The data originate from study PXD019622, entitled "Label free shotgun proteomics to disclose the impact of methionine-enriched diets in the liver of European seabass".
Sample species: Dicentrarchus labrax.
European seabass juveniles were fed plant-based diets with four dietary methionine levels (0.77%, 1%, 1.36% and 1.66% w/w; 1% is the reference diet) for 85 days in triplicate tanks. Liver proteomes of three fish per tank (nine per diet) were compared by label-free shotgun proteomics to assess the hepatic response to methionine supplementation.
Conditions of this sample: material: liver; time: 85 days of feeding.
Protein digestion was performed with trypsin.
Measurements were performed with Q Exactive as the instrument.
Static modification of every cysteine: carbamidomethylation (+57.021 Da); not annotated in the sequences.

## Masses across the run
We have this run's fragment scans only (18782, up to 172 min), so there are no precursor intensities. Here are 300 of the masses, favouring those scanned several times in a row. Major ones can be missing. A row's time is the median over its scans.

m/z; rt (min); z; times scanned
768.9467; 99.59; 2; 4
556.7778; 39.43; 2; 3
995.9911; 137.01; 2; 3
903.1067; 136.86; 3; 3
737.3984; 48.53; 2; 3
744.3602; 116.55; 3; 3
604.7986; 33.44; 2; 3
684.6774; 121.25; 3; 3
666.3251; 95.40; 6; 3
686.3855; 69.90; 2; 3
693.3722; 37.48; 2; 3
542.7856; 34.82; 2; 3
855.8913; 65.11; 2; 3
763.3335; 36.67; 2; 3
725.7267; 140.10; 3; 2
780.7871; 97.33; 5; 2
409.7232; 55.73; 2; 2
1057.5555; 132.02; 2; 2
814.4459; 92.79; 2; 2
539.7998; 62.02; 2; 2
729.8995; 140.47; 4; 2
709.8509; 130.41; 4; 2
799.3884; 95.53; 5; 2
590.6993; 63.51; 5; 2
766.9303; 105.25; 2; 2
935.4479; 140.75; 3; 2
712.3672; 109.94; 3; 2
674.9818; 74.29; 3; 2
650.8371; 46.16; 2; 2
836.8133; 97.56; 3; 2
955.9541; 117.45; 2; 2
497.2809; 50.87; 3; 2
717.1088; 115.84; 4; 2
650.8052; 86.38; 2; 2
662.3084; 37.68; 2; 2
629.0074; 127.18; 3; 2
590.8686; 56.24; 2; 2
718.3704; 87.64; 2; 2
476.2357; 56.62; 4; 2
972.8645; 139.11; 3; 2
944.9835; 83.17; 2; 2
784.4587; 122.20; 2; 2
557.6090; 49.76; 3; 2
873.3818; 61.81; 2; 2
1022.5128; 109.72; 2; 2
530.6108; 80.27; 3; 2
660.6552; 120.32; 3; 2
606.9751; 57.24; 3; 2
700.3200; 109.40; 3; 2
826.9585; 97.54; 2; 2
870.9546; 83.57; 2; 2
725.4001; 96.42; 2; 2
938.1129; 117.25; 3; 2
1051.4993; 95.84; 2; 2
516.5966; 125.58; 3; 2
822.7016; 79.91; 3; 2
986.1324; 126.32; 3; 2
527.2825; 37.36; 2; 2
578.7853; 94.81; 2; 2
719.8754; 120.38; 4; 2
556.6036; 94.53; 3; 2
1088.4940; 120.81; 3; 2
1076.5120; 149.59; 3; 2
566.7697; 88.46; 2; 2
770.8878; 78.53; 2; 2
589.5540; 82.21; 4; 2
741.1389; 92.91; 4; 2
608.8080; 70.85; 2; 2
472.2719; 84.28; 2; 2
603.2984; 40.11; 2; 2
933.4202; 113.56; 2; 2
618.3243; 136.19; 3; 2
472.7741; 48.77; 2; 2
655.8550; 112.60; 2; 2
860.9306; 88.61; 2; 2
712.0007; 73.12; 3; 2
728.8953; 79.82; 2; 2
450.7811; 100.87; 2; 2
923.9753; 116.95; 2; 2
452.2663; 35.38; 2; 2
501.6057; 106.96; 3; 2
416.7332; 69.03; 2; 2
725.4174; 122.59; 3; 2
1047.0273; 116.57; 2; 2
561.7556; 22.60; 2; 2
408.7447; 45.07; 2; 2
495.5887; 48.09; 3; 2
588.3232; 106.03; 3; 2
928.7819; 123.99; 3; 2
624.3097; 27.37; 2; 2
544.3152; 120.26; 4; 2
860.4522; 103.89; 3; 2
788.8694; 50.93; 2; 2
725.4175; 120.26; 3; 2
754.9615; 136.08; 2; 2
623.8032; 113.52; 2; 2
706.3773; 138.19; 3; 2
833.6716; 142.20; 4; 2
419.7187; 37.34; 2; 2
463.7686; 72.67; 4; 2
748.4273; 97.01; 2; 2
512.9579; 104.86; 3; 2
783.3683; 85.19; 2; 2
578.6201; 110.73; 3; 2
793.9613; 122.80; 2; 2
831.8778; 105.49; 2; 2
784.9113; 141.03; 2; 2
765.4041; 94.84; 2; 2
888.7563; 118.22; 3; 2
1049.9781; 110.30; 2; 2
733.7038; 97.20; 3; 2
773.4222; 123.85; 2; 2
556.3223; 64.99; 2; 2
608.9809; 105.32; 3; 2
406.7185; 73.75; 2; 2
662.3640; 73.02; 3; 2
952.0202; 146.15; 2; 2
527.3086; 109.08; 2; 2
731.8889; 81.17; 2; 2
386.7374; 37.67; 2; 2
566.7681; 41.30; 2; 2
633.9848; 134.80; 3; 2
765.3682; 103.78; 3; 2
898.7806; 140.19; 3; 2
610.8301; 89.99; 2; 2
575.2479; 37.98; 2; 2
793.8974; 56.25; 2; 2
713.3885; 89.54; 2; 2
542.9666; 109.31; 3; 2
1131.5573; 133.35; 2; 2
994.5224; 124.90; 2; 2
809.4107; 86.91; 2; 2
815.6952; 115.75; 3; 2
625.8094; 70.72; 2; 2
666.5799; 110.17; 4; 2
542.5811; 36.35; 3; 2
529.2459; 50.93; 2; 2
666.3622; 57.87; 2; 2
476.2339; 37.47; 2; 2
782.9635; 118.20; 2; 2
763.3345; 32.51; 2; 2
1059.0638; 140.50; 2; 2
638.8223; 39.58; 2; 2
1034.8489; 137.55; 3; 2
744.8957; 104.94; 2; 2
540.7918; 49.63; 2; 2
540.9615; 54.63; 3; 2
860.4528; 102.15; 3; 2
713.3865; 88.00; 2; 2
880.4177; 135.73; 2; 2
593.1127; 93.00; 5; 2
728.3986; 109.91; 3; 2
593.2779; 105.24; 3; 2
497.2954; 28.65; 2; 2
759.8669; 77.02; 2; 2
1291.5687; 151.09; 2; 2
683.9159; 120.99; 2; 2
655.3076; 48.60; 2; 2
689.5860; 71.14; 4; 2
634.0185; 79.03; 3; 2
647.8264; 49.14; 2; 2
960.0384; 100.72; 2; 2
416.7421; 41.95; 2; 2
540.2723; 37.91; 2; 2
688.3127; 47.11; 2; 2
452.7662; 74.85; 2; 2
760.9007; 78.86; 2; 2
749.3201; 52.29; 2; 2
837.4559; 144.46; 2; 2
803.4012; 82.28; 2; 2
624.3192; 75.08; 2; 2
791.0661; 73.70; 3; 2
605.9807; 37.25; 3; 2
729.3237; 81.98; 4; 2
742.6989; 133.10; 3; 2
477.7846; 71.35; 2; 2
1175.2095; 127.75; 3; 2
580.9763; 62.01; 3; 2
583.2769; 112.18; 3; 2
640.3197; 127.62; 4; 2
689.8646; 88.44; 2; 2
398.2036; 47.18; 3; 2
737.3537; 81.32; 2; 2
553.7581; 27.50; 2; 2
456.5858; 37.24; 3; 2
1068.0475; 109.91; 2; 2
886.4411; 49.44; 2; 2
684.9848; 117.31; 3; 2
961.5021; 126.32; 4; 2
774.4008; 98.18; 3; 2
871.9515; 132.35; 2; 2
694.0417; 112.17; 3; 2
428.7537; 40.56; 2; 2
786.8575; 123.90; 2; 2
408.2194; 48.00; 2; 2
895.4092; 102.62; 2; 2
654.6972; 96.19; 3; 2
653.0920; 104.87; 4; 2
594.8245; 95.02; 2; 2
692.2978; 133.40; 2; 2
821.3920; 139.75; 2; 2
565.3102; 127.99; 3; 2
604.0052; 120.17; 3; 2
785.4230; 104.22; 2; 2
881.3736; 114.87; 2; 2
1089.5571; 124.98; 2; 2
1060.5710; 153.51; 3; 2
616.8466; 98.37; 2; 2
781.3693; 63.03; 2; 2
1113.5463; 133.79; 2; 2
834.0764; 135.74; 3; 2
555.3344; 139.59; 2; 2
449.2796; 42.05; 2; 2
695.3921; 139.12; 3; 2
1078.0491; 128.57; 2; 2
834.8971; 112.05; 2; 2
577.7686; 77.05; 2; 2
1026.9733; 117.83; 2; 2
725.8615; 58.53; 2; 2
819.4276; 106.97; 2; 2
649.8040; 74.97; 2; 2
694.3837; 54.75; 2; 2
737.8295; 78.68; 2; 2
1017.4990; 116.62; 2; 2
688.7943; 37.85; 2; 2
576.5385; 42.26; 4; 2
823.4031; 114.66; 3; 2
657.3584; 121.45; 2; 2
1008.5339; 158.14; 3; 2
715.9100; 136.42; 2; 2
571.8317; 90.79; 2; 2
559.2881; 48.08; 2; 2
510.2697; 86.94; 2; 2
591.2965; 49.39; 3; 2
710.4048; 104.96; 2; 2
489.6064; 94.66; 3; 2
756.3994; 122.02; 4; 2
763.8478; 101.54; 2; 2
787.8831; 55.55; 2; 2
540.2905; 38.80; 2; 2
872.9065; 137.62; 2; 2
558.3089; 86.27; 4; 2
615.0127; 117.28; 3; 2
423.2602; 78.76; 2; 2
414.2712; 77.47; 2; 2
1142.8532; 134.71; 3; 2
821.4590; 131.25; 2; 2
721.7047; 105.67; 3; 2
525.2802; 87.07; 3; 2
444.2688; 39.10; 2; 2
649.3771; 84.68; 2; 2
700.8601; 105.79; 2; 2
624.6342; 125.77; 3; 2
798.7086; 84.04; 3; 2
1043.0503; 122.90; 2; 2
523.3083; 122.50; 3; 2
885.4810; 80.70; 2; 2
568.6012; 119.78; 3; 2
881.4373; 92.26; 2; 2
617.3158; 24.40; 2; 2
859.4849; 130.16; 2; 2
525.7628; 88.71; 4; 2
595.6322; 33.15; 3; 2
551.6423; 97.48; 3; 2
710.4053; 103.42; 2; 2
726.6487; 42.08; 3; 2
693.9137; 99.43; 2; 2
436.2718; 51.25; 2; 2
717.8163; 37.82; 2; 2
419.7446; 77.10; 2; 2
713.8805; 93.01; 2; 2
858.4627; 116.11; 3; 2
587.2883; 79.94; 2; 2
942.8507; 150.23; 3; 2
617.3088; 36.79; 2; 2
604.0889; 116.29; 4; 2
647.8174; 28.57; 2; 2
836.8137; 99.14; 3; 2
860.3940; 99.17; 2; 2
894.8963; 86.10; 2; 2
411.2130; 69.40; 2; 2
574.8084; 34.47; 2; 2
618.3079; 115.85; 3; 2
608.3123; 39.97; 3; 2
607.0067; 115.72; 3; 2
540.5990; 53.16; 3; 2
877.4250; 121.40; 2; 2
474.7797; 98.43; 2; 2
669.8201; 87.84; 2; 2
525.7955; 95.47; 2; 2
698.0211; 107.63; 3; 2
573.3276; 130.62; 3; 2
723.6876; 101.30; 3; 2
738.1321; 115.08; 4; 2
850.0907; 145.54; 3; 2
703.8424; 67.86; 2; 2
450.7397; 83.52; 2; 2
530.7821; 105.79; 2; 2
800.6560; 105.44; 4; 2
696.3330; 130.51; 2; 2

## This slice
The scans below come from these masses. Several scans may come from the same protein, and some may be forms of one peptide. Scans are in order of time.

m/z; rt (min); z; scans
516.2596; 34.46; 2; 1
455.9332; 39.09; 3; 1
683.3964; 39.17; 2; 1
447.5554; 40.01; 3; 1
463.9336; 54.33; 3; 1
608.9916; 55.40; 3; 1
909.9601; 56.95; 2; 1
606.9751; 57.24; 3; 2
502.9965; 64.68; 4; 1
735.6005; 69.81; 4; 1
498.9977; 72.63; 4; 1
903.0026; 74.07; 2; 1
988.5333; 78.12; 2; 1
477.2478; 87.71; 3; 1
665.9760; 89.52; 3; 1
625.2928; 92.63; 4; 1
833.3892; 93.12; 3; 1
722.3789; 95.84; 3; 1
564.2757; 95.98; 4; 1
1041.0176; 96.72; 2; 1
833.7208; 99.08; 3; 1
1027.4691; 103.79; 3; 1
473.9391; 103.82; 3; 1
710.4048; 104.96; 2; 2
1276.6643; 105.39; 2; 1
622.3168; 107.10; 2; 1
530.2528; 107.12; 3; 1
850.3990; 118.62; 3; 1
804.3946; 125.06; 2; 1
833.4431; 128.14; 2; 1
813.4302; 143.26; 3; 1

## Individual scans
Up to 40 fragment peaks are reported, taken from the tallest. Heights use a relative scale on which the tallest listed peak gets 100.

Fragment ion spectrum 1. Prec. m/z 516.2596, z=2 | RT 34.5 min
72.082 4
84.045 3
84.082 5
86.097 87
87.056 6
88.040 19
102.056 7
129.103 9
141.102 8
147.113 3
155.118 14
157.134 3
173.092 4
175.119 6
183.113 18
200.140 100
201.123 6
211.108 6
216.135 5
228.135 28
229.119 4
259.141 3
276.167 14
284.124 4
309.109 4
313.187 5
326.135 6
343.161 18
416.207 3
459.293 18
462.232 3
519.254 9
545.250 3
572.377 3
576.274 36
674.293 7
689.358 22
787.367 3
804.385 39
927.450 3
Candidate sequences:
- NIDLGGGETR [99%]
Interpreted peaks:
Imm-E-H2O 84.045
Imm-L/I 86.097
a1 87.056
Imm-D 88.040
Imm-E 102.056
y1 175.119
a2 200.140
ID-CO internal 201.123
b2-NH3 211.108
b2 228.135
ID internal 229.119
y2-NH3 259.141
y2 276.167
b3-NH3 326.135
b3 343.161
y4 462.232
y5 519.254
y6 576.274
y7 689.358
y8 804.385
Likely interfering peptide: RVCEEIAIIPSKK, 3+, precursor 514.96. Ions: y1 147.113, b3 416.207, y4 459.293, b4 545.250, y5 572.377, b5 674.293

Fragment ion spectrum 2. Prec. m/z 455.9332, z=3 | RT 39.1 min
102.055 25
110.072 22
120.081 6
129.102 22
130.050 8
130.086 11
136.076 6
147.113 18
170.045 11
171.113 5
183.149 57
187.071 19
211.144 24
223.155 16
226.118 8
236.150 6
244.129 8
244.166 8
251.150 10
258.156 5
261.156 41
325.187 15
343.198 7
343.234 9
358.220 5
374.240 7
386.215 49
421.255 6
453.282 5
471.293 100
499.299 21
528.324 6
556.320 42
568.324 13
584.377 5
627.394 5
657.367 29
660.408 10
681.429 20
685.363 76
Candidate sequences:
- RTQLGEPIPINK [99%]
Interpreted peaks:
Imm-E 102.055
y1-H2O 129.102
y1-NH3 130.086
y1 147.113
LG internal 171.113
PI-CO internal 183.149
GE internal 187.071
PI internal 211.144
y4²⁺ 236.150
y2-NH3 244.129
b2 258.156
y2 261.156
PIN internal 325.187
TQL internal 343.198
a3 358.220
y3 374.240
b3 386.215
y4-H2O 453.282
y4 471.293
b4 499.299
a5 528.324
b5 556.320
y5 584.377
a6 657.367
y6 681.429
b6 685.363
Likely interfering peptide: HIAVFPVK, 2+, precursor 455.78. Ions: b2 251.150, y3 343.234, b4 421.255, b5 568.324, y6 660.408

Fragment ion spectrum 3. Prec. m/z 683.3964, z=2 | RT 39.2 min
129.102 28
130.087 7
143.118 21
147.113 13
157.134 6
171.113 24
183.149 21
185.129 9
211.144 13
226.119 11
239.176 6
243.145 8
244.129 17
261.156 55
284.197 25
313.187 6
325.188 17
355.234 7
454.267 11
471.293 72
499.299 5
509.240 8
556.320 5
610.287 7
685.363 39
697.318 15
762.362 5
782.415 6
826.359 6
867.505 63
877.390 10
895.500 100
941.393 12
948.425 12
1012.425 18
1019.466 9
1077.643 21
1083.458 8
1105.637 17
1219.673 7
The same neutral mass as scan 2, at another charge and at about the same time. Shared peaks include scan 2's b4, b5, b6, y1, y2 and y4.
Candidate sequences:
- RTQLGEPIPINK [99%]
Interpreted peaks:
y1-H2O 129.102
y1-NH3 130.087
y1 147.113
PI-CO internal 183.149
PI internal 211.144
y2-H2O 243.145
y2-NH3 244.129
y2 261.156
PIN internal 325.188
y4-NH3 454.267
y4 471.293
b4 499.299
b5 556.320
b6 685.363
b7 782.415
a8 867.505
b8 895.500
a10 1077.643
b10 1105.637
b11 1219.673
Likely interfering peptide: GILAADESTGTM(ox)GK, 2+, precursor 683.83. Ions: b2 171.113, b3 284.197, b4 355.234, y5 509.240, y6 610.287, y7 697.318, y8 826.359, y9 941.393, y10 1012.425, y11 1083.458

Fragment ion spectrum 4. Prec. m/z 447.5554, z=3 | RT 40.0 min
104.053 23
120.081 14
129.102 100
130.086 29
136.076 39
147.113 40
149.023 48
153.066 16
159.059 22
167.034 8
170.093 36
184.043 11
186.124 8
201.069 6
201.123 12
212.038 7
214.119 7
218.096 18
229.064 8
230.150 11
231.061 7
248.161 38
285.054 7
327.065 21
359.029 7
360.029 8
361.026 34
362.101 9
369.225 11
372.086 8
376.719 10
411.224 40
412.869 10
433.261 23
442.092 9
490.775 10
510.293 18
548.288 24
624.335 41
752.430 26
Candidate sequences:
- NMDDIKNVYTK [99%]
Interpreted peaks:
Imm-M 104.053
y1-H2O 129.102
y1-NH3 130.086
Imm-Y 136.076
y1 147.113
NV-CO internal 186.124
NV internal 214.119
a2 218.096
b2-NH3 229.064
y2-H2O 230.150
DD internal 231.061
y2 248.161
MDD internal 362.101
y6²⁺ 376.719
y3 411.224
y7²⁺ 433.261
y8²⁺ 490.775
y4 510.293
y9²⁺ 548.288
y5 624.335
y6 752.430

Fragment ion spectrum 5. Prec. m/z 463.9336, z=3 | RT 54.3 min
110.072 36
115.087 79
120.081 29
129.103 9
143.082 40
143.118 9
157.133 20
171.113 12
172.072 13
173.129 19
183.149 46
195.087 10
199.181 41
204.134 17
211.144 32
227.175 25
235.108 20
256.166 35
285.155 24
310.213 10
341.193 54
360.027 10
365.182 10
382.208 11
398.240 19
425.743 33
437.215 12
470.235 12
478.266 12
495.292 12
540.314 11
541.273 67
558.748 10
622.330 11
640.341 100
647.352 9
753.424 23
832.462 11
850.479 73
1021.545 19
Candidate sequences:
- AAILGNPLVAEHGK [99%]
Interpreted peaks:
Imm-H 110.072
a2 115.087
y1-H2O 129.103
b2 143.082
LG-CO internal 143.118
LG internal 171.113
GN internal 172.072
PL-CO internal 183.149
HG internal 195.087
IL-CO internal 199.181
y2 204.134
PL internal 211.144
IL internal 227.175
b3 256.166
LGN internal 285.155
PLV internal 310.213
y3 341.193
LGNP internal 382.208
ILGN internal 398.240
y8²⁺ 425.743
VAEH internal 437.215
y4 470.235
b6 540.314
y5 541.273
y6-H2O 622.330
y6 640.341
PLVAEH internal 647.352
y7 753.424
y8-H2O 832.462
y8 850.479
y10 1021.545

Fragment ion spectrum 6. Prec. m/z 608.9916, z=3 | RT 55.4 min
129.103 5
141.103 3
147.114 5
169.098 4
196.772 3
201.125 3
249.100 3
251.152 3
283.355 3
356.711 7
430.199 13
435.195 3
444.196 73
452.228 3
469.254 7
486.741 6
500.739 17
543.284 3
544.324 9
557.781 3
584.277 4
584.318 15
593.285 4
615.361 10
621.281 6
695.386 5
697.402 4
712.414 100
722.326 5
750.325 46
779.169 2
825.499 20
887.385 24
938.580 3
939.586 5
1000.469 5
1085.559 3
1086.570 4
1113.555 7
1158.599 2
Candidate sequences:
- RDYWEHLLPASGRPK [90%]
Interpreted peaks:
y1-H2O 129.103
PA-CO internal 141.103
y1 147.114
PA internal 169.098
HL internal 251.152
y7²⁺ 356.711
b6²⁺ 444.196
PASGR internal 469.254
b7²⁺ 500.739
y5 544.324
a4 593.285
y6 615.361
b4 621.281
y7-NH3 695.386
y7 712.414
a5 722.326
b5 750.325
y8 825.499
b6 887.385
y9 938.580
b7 1000.469
a8 1085.559
a8+i 1086.570
b8 1113.555

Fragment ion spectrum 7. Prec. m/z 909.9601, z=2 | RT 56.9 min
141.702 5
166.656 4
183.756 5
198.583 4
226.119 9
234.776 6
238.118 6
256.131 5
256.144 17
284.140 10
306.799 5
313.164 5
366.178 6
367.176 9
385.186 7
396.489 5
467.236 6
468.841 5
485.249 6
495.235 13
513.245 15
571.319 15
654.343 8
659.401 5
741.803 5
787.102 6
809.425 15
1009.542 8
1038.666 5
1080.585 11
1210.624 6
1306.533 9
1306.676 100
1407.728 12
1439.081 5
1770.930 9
Candidate sequences:
- AGPWTPEATVTHPEAVR [90%]
Interpreted peaks:
b3 226.119
PW-CO internal 256.144
PW internal 284.140
PWT-H2O internal 367.176
PWT internal 385.186
a5 485.249
b5-H2O 495.235
b5 513.245
y5 571.319
y7 809.425
y9 1009.542
y10 1080.585
y12 1306.676
y13 1407.728

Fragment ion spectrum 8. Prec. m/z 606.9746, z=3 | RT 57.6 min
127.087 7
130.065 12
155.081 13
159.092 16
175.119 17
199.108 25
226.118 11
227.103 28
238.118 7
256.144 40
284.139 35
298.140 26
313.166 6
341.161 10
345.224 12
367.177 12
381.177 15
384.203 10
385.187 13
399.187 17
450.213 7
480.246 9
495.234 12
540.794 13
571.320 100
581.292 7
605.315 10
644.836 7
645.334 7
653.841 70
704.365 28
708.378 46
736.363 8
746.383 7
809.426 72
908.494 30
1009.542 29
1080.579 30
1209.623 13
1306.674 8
Same neutral mass as scan 7, in a different charge state. The peaks in common include that scan's b3, y5, y7, y9, y10 and y12.
Candidate sequences:
- AGPWTPEATVTHPEAVR [99%]
Interpreted peaks:
GP-CO internal 127.087
GP internal 155.081
Imm-W 159.092
y1 175.119
TP internal 199.108
b3 226.118
PE internal 227.103
PW-CO internal 256.144
PW internal 284.139
PEA internal 298.140
GPW internal 341.161
y3 345.224
PWT-H2O internal 367.177
PWT internal 385.187
TPEA internal 399.187
b5-H2O 495.234
y10²⁺ 540.794
y5 571.320
y11²⁺ 605.315
y12-H2O²⁺ 644.836
y12-NH3²⁺ 645.334
y12²⁺ 653.841
y13²⁺ 704.365
y6 708.378
y7 809.426
y8 908.494
y9 1009.542
y10 1080.579
y11 1209.623
y12 1306.674

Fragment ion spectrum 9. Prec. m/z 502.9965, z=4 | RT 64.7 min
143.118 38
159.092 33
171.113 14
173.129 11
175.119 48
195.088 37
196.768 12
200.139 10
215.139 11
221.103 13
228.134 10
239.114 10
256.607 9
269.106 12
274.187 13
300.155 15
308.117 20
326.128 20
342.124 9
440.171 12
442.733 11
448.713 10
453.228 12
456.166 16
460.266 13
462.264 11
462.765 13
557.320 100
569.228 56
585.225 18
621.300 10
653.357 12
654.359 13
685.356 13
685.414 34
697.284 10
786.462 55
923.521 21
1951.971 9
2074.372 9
Candidate sequences:
- HGMWGAGLEM(ox)HTKPWVR [99%]
Interpreted peaks:
GL-CO internal 143.118
Imm-W 159.092
GL internal 171.113
y1 175.119
b2 195.088
HT-H2O internal 221.103
HT internal 239.114
b4²⁺ 256.607
y2 274.187
GLE internal 300.155
b3-H2O 308.117
b3 326.128
y3 460.266
y7²⁺ 462.264
y4 557.320
b5 569.228
y11-CH4SO²⁺ 653.357
y11²⁺ 685.356
y5 685.414
b7 697.284
y6 786.462
y7 923.521

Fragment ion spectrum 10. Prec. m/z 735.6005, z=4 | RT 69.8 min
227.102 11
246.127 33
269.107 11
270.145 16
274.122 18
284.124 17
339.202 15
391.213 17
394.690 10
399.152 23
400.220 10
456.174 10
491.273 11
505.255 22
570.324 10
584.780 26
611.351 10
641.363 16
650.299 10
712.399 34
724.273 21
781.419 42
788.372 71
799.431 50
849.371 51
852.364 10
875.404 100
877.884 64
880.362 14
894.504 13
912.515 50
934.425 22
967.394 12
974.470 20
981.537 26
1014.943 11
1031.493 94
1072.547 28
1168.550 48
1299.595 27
Candidate sequences:
- TSGKPVAASLCIGPEGDMHGVSPGECAVR [99%]
Interpreted peaks:
PE internal 227.102
LC-CO internal 246.127
MH internal 269.107
LC internal 274.122
GPE internal 284.124
PVAA internal 339.202
b9-H2O²⁺ 391.213
y7²⁺ 394.690
PEGD internal 399.152
b9²⁺ 400.220
y4 505.255
b6 570.324
y11²⁺ 584.780
b7 641.363
y12²⁺ 650.299
b8 712.399
b9-H2O 781.419
y7 788.372
b9 799.431
y16²⁺ 849.371
y8 875.404
y17²⁺ 877.884
b10-H2O 894.504
b10 912.515
y18²⁺ 934.425
y9 974.470
y10 1031.493
b11 1072.547
y11 1168.550
y12 1299.595

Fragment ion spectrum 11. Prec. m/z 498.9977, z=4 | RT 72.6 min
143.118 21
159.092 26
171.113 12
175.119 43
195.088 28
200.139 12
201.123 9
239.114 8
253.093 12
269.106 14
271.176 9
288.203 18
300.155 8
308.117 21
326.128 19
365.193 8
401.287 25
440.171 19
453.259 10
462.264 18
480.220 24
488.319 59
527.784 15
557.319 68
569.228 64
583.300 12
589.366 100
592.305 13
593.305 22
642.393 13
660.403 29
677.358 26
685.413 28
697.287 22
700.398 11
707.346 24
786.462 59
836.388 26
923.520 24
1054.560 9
Compared with scan 9, the neutral mass is about 16.00 Da lighter. Recurring here: scan 9's b5, b7, y1, y4, y5, y6, y7 and y7²⁺. Moved by the same mass, divided by the ion's charge: scan 9's y11²⁺ to 677.358.
Candidate sequences:
- HGMWGAGLEMHTKPWVR [99%]
Interpreted peaks:
GL-CO internal 143.118
Imm-W 159.092
GL internal 171.113
y1 175.119
b2 195.088
HT internal 239.114
MH internal 269.106
GLE internal 300.155
b3-H2O 308.117
b3 326.128
y7-H2O²⁺ 453.259
y7²⁺ 462.264
y8²⁺ 527.784
y4 557.319
b5 569.228
y9-H2O²⁺ 583.300
y9²⁺ 592.305
y11²⁺ 677.358
y5 685.413
b7 697.287
y6 786.462
y7 923.520
y8 1054.560

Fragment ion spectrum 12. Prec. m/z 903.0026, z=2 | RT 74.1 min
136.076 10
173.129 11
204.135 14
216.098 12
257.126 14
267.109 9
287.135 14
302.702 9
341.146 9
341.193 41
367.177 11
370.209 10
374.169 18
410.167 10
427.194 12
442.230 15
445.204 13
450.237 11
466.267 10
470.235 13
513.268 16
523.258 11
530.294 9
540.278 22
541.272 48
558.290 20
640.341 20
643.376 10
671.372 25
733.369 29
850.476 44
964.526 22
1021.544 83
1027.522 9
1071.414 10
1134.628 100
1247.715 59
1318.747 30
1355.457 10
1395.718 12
Relative to scan 5, this peptide measures about 415.21 Da heavier. The peaks in common include scan 5's y2, y3, y4, y5, y6, y8 and y10. Shifted by that mass: that scan's b2 to 558.290 (b6 here), b3 to 671.372 (b7 here).
Candidate sequences:
- LSTNAAILGNPLVAEHGK [99%]
Interpreted peaks:
a2 173.129
y2 204.135
TN internal 216.098
NAA internal 257.126
EH internal 267.109
TNA internal 287.135
y3 341.193
NAAI internal 370.209
STNA internal 374.169
y4 470.235
y5-H2O 523.258
a6 530.294
b6-H2O 540.278
y5 541.272
b6 558.290
y6 640.341
a7 643.376
b7 671.372
y8 850.476
y9 964.526
y10 1021.544
y11 1134.628
y12 1247.715
y13 1318.747

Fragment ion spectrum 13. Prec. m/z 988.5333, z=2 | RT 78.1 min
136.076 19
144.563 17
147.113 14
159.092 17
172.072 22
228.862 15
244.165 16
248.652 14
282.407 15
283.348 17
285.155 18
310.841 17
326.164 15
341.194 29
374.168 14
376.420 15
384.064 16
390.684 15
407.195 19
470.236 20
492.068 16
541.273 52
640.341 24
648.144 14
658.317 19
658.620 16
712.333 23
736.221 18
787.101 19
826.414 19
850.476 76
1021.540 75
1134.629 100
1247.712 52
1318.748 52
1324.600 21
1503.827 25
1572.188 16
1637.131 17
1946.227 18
Compared with scan 12, this peptide measures about 171.06 Da heavier. Recurring here: that scan's y4, y5, y6, y8, y10, y11, y12 and y13.
Candidate sequences:
- GNLSTNAAILGNPLVAEHGK [99%]
Interpreted peaks:
y1 147.113
b2 172.072
b3 285.155
y3 341.194
STNA internal 374.168
y4 470.236
y5 541.273
y6 640.341
b7 658.317
b8-NH3 712.333
y8 850.476
y10 1021.540
y11 1134.629
y12 1247.712
y13 1318.748
y15 1503.827

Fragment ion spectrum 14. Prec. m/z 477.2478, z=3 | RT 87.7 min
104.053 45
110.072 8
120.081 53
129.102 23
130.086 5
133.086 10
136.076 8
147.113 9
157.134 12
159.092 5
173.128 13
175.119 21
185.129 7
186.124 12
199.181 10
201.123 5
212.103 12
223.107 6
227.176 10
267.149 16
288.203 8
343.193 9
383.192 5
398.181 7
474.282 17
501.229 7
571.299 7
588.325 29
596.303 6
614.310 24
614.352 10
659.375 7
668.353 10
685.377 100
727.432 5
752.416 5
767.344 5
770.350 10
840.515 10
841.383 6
Candidate sequences:
- GKEN(deam)ALMPNWLR [95%]
Interpreted peaks:
Imm-M 104.053
AL-CO internal 157.134
Imm-W 159.092
y1 175.119
AL internal 185.129
b2 186.124
PN internal 212.103
y2 288.203
y5²⁺ 343.193
PNW internal 398.181
y3 474.282
b5 501.229
y4-NH3 571.299
y4 588.325
b6-H2O 596.303
b6 614.310
y5-NH3 668.353
y5 685.377

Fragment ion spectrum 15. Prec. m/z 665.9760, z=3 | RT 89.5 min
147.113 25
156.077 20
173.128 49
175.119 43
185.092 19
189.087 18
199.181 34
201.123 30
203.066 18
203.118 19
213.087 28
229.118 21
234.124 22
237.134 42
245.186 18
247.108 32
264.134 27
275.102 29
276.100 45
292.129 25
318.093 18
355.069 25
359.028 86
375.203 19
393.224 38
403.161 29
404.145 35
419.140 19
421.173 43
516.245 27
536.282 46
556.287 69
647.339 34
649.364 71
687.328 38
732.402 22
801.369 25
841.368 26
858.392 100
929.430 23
Candidate sequences: unassigned

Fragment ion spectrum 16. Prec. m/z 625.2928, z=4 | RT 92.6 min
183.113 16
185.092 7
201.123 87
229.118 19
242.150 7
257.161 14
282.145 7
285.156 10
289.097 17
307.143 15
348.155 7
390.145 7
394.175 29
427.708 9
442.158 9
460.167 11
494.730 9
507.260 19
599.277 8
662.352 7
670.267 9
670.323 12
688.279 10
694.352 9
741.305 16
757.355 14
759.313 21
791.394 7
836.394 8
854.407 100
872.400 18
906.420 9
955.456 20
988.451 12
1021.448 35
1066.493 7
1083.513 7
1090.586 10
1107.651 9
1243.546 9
Candidate sequences:
- EVASEGDALVAGGVCQTPSYLSCK [99%]
Interpreted peaks:
PS internal 185.092
a2 201.123
b2 229.118
b3-H2O 282.145
VAGG internal 285.156
CQ internal 289.097
y2 307.143
PSY internal 348.155
CQT internal 390.145
y3 394.175
y7²⁺ 427.708
y4 507.260
b7-H2O 670.267
y5 670.323
b7 688.279
b8-H2O 741.305
y6 757.355
b8 759.313
y7-H2O 836.394
y7 854.407
b9 872.400
y8 955.456
y9-NH3 1066.493
y9 1083.513
y10 1243.546
Likely interfering peptide: DLDDEESWIK, 2+, precursor 625.28. Ions: y5 662.352, y6 791.394, y7 906.420, y8 1021.448

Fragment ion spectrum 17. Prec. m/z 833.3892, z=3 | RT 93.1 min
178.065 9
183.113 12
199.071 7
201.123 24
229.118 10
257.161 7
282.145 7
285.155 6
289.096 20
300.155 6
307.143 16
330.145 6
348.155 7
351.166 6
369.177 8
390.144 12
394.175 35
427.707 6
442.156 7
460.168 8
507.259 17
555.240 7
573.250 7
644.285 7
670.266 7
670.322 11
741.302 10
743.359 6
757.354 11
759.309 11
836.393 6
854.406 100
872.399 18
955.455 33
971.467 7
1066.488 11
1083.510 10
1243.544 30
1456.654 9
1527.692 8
Same neutral mass as scan 16, in a different charge state and at about the same time. Recurring here: that scan's y4, y5, y6, y7, y7²⁺, y8, y9 and y10.
Candidate sequences:
- EVASEGDALVAGGVCQTPSYLSCK [99%]
Interpreted peaks:
a2 201.123
b2 229.118
b3-H2O 282.145
VAGG internal 285.155
CQ internal 289.096
b3 300.155
y2 307.143
PSY-H2O internal 330.145
PSY internal 348.155
b4-H2O 369.177
CQT internal 390.144
y3 394.175
y7²⁺ 427.707
y4 507.259
b6-H2O 555.240
b6 573.250
b7-H2O 670.266
y5 670.322
b8-H2O 741.302
y6 757.354
b8 759.309
y7-H2O 836.393
y7 854.406
b9 872.399
y8 955.455
b10 971.467
y9-NH3 1066.488
y9 1083.510
y10 1243.544
y13 1456.654
y14 1527.692

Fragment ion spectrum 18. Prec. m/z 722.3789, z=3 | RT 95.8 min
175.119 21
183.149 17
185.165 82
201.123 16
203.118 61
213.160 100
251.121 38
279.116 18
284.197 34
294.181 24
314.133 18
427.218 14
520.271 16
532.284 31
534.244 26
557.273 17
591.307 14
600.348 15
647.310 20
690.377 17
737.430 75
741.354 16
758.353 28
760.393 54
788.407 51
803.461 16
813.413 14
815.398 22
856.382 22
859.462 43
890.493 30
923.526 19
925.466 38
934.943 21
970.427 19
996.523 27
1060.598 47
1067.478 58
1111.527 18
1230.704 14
Candidate sequences:
- IPSELSQATELHVLDVSGNR [90%]
Interpreted peaks:
y1 175.119
a2 183.149
PSE internal 314.133
b4 427.218
y5 532.284
y6 647.310
y7 760.393
y15²⁺ 813.413
y8 859.462
y17-H2O²⁺ 925.466
y9 996.523

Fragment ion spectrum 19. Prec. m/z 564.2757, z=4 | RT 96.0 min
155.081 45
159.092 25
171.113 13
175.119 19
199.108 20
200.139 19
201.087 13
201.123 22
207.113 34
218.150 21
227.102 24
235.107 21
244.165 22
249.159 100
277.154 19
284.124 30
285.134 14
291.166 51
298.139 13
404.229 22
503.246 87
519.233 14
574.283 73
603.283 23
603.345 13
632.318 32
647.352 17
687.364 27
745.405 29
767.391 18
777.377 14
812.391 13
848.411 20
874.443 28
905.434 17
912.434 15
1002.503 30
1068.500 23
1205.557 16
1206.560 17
Candidate sequences:
- YLGPEAASFIHYEEKDWAK [99%]
Interpreted peaks:
Imm-W 159.092
y2-H2O 200.139
y2-NH3 201.123
y2 218.150
a2 249.159
b2 277.154
GPE internal 284.124
PEA internal 298.139
y3 404.229
y9²⁺ 603.283
y5 647.352
y13²⁺ 812.391
y7 905.434
y15²⁺ 912.434
y8 1068.500
y9 1205.557
y9+i 1206.560

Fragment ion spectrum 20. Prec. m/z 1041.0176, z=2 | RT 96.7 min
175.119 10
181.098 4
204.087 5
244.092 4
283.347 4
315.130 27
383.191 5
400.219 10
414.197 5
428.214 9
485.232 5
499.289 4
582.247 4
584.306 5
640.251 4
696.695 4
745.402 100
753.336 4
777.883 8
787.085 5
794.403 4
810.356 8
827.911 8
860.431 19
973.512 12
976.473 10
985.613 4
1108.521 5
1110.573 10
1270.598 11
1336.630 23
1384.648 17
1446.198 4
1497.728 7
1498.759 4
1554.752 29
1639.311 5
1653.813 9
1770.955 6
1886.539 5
Candidate sequences:
- AGADIVGINCHLDPLTCVR [99%]
Interpreted peaks:
y1 175.119
GAD internal 244.092
b4 315.130
a5 400.219
b5 428.214
b7 584.306
y6 745.402
y13²⁺ 777.883
b9-NH3 794.403
y7 860.431
y8 973.512
b11 1108.521
y9 1110.573
y10 1270.598
b13 1336.630
y11 1384.648
y12 1497.728
y13 1554.752
y14 1653.813

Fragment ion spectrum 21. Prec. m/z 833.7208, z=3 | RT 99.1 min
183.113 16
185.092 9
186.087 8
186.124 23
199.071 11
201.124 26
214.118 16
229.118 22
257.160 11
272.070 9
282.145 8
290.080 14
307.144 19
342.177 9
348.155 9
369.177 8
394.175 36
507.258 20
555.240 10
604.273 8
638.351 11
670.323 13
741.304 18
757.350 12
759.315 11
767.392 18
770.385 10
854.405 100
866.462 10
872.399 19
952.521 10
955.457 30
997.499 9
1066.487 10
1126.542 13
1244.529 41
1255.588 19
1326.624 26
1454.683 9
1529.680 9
Compared with scan 17, this peptide measures about 0.99 Da heavier. Recurring here: scan 17's b9, y2, y3, y4, y5, y6, y7 and y8. Moved by the same mass: scan 17's y10 to 1244.529.
Candidate sequences:
- EVASEGDALVAGGVCQ(deam)TPSYLSCK [85%]
- EVASEGDALVAGGVCQTPSYLSCK via the M+1 peak [5%]
Interpreted peaks for the leading candidate:
PS internal 185.092
AGG internal 186.087
a2 201.124
GGV internal 214.118
b2 229.118
b3-H2O 282.145
CQ(deam) internal 290.080
y2 307.144
PSY internal 348.155
b4-H2O 369.177
y3 394.175
y4 507.258
b6-H2O 555.240
y5 670.323
b8-H2O 741.304
y6 757.350
b8 759.315
y7 854.405
b9 872.399
y8 955.457
y9-H2O 1066.487
y10 1244.529

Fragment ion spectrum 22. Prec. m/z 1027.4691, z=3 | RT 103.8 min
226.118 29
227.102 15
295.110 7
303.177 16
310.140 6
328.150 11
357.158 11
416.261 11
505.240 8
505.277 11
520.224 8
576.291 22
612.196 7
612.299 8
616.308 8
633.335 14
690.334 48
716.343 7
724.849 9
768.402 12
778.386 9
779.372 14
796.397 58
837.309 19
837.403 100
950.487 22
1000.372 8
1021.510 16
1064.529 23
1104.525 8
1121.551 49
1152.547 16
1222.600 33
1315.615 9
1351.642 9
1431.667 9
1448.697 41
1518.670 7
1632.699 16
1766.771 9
Candidate sequences:
- KYNVQYPQMYSDDPETGNIFNCIQR [99%]
Interpreted peaks:
PQ internal 226.118
PE internal 227.102
MY internal 295.110
y2 303.177
PET-H2O internal 310.140
PET internal 328.150
PQM internal 357.158
y3 416.261
YNVQ internal 505.240
b4 505.277
YPQM internal 520.224
y4 576.291
PETGNI internal 612.299
b5-NH3 616.308
b5 633.335
y5 690.334
y12-NH3²⁺ 716.343
y12²⁺ 724.849
a6 768.402
b6-H2O 778.386
b6-NH3 779.372
b6 796.397
y6 837.403
y7 950.487
b8 1021.510
y8 1064.529
y9-NH3 1104.525
y9 1121.551
b9 1152.547
y10 1222.600
b10 1315.615
y11 1351.642
y12-NH3 1431.667
y12 1448.697
b13 1632.699

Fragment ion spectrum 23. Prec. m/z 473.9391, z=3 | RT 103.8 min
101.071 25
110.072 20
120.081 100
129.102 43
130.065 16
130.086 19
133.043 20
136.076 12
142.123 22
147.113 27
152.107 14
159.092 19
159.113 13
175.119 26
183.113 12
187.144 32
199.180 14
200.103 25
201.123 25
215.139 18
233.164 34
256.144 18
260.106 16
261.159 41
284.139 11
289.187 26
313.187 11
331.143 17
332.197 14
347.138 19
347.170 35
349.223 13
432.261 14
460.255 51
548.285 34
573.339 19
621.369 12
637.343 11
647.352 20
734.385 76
Candidate sequences:
- IFAQIISVCVAAK [99%]
Interpreted peaks:
Imm-Q 101.071
Imm-F 120.081
y1-H2O 129.102
y1-NH3 130.086
Imm-C(cam) 133.043
y1 147.113
AQ internal 200.103
y2-NH3 201.123
a2 233.164
VC internal 260.106
b2 261.159
y3 289.187
AQI internal 313.187
CVA internal 331.143
b3 332.197
SVC internal 347.138
FAQ internal 347.170
a4 432.261
b4 460.255
y5 548.285
b5 573.339
y6 647.352
y7 734.385

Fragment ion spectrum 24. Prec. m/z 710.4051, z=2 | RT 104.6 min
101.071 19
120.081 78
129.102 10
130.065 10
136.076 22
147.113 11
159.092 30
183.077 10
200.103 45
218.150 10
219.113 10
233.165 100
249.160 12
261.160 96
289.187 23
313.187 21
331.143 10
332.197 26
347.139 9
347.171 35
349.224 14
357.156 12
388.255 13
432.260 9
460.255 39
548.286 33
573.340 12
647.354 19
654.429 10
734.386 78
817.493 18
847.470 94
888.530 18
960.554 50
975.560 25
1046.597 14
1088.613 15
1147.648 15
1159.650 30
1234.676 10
Same neutral mass as scan 23, in a different charge state. The peaks in common include scan 23's b3, b4, b5, y1, y3, y5, y6 and y7.
Candidate sequences:
- IFAQIISVCVAAK [99%]
Interpreted peaks:
Imm-Q 101.071
Imm-F 120.081
y1-H2O 129.102
y1 147.113
AQ internal 200.103
y2 218.150
FA internal 219.113
a2 233.165
b2 261.160
y3 289.187
AQI internal 313.187
CVA internal 331.143
b3 332.197
SVC internal 347.139
FAQ internal 347.171
y4 388.255
a4 432.260
b4 460.255
y5 548.286
b5 573.340
y6 647.354
y7 734.386
y8 847.470
y9 960.554
y10 1088.613
y11 1159.650

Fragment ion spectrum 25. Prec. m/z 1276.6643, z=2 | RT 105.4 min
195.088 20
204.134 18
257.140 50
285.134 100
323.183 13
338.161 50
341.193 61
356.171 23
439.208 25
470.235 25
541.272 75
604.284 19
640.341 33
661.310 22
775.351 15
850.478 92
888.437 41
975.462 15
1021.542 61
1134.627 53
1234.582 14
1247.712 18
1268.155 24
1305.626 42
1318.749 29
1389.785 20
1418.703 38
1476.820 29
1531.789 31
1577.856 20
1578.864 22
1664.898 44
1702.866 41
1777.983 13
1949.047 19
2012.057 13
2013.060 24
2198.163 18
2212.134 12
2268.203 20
Compared with scan 5, the neutral mass is about 1162.54 Da heavier. Recurring here: that scan's y2, y3, y4, y5, y6, y8 and y10. Shifted by that mass: scan 5's b2 to 1305.626 (b13 here), b3 to 1418.703 (b14 here), b6 to 1702.866 (b17 here).
Candidate sequences:
- HFATFGNLSTSAAILGNPLVAEHGK [99%]
Interpreted peaks:
HG internal 195.088
y2 204.134
a2 257.140
b2 285.134
y3-H2O 323.183
b3-H2O 338.161
y3 341.193
b3 356.171
b4-H2O 439.208
y4 470.235
y5 541.272
b5 604.284
y6 640.341
b6 661.310
b7 775.351
y8 850.478
b8 888.437
b9 975.462
y10 1021.542
y11 1134.627
b12 1234.582
y12 1247.712
precursor-NH3²⁺ 1268.155
b13 1305.626
y13 1318.749
y14 1389.785
b14 1418.703
y15 1476.820
b15 1531.789
y16 1577.856
y16+i 1578.864
y17 1664.898
b17 1702.866
y18 1777.983
y20 1949.047
b20 2012.057
b20+i 2013.060
b22 2212.134
y23 2268.203

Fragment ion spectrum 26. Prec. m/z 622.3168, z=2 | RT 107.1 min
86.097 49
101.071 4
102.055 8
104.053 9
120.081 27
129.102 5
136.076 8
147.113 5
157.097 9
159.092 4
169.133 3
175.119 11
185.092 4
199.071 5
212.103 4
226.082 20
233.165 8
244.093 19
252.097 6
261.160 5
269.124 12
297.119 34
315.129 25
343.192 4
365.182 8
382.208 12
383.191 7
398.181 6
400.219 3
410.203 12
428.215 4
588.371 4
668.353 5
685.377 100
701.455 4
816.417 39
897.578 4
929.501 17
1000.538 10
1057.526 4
Compared with scan 14, the neutral mass is about 186.10 Da lighter. Shared peaks include scan 14's y1, y5 and y5²⁺. Shifted by that mass: that scan's b5 to 315.129 (b3 here), b6 to 428.215 (b4 here).
Candidate sequences:
- ENALMPNWLR [99%]
Interpreted peaks:
Imm-L/I 86.097
a1 102.055
Imm-M 104.053
Imm-W 159.092
y1 175.119
PN internal 212.103
b2-H2O 226.082
b2 244.093
b3-H2O 297.119
b3 315.129
y5²⁺ 343.192
PNW internal 398.181
a4 400.219
b4-H2O 410.203
b4 428.215
y5-NH3 668.353
y5 685.377
y6 816.417
y7 929.501
y8 1000.538

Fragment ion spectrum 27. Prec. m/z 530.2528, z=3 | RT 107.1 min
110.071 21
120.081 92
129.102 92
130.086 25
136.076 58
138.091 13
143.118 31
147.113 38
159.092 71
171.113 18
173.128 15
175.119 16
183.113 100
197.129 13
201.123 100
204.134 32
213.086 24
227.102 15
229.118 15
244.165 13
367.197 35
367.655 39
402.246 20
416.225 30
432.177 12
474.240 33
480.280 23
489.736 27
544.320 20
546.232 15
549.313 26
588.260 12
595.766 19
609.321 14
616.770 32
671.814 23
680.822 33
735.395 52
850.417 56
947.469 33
Candidate sequences: no reliable match

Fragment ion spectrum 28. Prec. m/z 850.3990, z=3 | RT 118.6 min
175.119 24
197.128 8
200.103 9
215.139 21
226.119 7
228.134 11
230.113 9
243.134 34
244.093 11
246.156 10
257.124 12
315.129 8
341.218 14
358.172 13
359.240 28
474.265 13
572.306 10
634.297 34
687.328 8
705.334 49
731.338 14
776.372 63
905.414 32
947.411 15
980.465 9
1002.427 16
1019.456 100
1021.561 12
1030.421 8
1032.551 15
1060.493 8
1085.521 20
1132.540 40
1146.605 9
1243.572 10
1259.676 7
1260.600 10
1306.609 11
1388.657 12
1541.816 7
Candidate sequences:
- LEMSGNVTDITGAQINEAACDLAR [90%]
Interpreted peaks:
y1 175.119
AQ internal 200.103
a2 215.139
IN internal 228.134
TGA internal 230.113
b2 243.134
NE internal 244.093
y2 246.156
GAQ internal 257.124
NEA internal 315.129
SGNV internal 358.172
y3 359.240
y4 474.265
y5 634.297
y6-H2O 687.328
y6 705.334
b7 731.338
y7 776.372
y8 905.414
b9 947.411
y9-NH3 1002.427
y9 1019.456
b10 1060.493
y10 1132.540
y11-NH3 1243.572
y11 1260.600
y13 1388.657

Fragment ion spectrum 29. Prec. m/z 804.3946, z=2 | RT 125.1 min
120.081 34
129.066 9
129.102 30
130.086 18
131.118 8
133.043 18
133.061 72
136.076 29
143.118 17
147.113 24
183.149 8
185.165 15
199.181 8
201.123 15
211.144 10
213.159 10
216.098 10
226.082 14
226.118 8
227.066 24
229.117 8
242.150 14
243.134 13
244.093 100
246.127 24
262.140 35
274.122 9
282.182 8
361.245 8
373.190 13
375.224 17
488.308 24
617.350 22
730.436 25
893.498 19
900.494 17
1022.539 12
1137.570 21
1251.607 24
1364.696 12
Candidate sequences:
- DQLNDEYLELLDK [99%]
Interpreted peaks:
y1-H2O 129.102
y1-NH3 130.086
Imm-Y 136.076
y1 147.113
LD-CO internal 201.123
a2 216.098
b2-H2O 226.082
b2-NH3 227.066
LD internal 229.117
QL internal 242.150
LE internal 243.134
b2 244.093
y2 262.140
y3 375.224
y4 488.308
y5 617.350
y6 730.436
y7 893.498
y8 1022.539
y9 1137.570
y10 1251.607
y11 1364.696

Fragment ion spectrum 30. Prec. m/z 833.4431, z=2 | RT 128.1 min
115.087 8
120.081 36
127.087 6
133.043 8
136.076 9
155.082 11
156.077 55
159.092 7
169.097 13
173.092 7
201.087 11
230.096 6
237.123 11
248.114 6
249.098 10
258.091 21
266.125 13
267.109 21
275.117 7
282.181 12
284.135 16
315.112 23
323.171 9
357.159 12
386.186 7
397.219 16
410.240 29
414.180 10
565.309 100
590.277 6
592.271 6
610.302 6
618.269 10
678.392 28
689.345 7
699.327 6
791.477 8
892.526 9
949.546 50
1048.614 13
Candidate sequences:
- VGFGPCVGTILPALQH [99%]
Interpreted peaks:
Imm-F 120.081
GP-CO internal 127.087
Imm-C(cam) 133.043
GP internal 155.082
y1 156.077
PA internal 169.097
PC-CO internal 230.096
PC internal 258.091
y2-H2O 266.125
y2-NH3 267.109
LPA internal 282.181
y2 284.135
GPC internal 315.112
PCV internal 357.159
y3 397.219
PALQ internal 410.240
GPCV internal 414.180
y5 565.309
a6 590.277
b6 618.269
y6 678.392
b7-H2O 699.327
y7 791.477
y8 892.526
y9 949.546
y10 1048.614

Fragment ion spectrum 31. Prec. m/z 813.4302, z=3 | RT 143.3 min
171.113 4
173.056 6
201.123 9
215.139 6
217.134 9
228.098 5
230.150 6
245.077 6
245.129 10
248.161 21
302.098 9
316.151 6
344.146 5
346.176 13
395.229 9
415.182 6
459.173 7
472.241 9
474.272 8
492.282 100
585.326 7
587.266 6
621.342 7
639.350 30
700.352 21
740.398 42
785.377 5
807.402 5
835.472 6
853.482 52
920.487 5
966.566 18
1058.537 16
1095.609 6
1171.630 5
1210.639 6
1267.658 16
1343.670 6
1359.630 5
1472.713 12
Candidate sequences: unknown

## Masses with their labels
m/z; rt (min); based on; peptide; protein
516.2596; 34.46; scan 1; NIDLGGGETR; fah
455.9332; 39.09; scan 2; RTQLGEPIPINK; fah
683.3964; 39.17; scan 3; RTQLGEPIPINK; fah
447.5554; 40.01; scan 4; NMDDIKNVYTK; Hemoglobin-beta (G5CUP5) (or a close relative)
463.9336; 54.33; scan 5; AAILGNPLVAEHGK; Hemoglobin-beta (G5CUP5) (or a close relative)
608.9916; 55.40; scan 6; RDYWEHLLPASGRPK; Hcy-binding domain-containing protein (A0A8C4IDY6)
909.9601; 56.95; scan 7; AGPWTPEATVTHPEAVR; Hcy-binding domain-containing protein (A0A8C4IDY6)
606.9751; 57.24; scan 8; AGPWTPEATVTHPEAVR; Hcy-binding domain-containing protein (A0A8C4IDY6)
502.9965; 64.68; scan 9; HGMWGAGLEM(ox)HTKPWVR; Hcy-binding domain-containing protein (A0A8C4IDY6)
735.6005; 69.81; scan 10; TSGKPVAASLCIGPEGDMHGVSPGECAVR; Hcy-binding domain-containing protein (A0A8C4IDY6)
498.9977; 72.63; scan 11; HGMWGAGLEMHTKPWVR; Hcy-binding domain-containing protein (A0A8C4IDY6)
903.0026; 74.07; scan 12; LSTNAAILGNPLVAEHGK; Hemoglobin-beta (G5CUP5) (or a close relative)
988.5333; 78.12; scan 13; GNLSTNAAILGNPLVAEHGK; Hemoglobin-beta (G5CUP5) (or a close relative)
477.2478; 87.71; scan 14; GKEN(deam)ALMPNWLR; fah
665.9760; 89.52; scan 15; unknown; -
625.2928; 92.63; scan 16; EVASEGDALVAGGVCQTPSYLSCK; Hcy-binding domain-containing protein (A0A8C4IDY6)
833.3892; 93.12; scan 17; EVASEGDALVAGGVCQTPSYLSCK; Hcy-binding domain-containing protein (A0A8C4IDY6)
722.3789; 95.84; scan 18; IPSELSQATELHVLDVSGNR; Leucine rich repeat containing 1 (A0A8C4IBK8)
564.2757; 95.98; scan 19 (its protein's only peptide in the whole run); YLGPEAASFIHYEEKDWAK; Amine oxidase (A0A8C4EFQ9) (rests on one peptide)
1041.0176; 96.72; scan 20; AGADIVGINCHLDPLTCVR; Hcy-binding domain-containing protein (A0A8P4G9Z0)
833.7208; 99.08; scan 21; EVASEGDALVAGGVCQ(deam)TPSYLSCK; Hcy-binding domain-containing protein (A0A8C4IDY6)
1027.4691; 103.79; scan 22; KYNVQYPQMYSDDPETGNIFNCIQR; mgst3a
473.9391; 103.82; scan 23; IFAQIISVCVAAK; Hemoglobin-beta (G5CUP5) (or a close relative)
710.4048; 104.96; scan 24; IFAQIISVCVAAK; Hemoglobin-beta (G5CUP5) (or a close relative)
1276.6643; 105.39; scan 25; HFATFGNLSTSAAILGNPLVAEHGK; a variant or close relative of Hemoglobin-beta (G5CUP5)
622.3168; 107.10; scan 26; ENALMPNWLR; fah
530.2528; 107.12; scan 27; unknown; -
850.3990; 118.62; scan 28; LEMSGNVTDITGAQINEAACDLAR; Hcy-binding domain-containing protein (A0A8P4G9Z0)
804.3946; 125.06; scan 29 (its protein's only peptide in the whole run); DQLNDEYLELLDK; ccdc93 (rests on one peptide)
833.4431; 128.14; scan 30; VGFGPCVGTILPALQH; fah
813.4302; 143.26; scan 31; unknown; -

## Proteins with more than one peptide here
- Scans 1, 2, 3, 14, 26 and 30: 5 peptides of Fumarylacetoacetase (fah, A0A8C4E9U9). These scans cover residues 163-174, 229-240, 392-401 and 423-438 of its 438 residues.
- Scans 4, 5, 12, 13, 23, 24 and 25: 6 peptides of Hemoglobin-beta (G5CUP5) or of its close relatives.
- Scans 6, 7, 8, 9, 10, 11, 16, 17 and 21: 5 peptides of Hcy-binding domain-containing protein (A0A8C4IDY6). These scans cover residues 36-52, 102-125, 169-197, 321-337 and 342-356 of its 401 residues.
- Scans 20 and 28: 2 peptides of Hcy-binding domain-containing protein (A0A8P4G9Z0). These scans cover residues 88-111 and 211-229 of its 387 residues.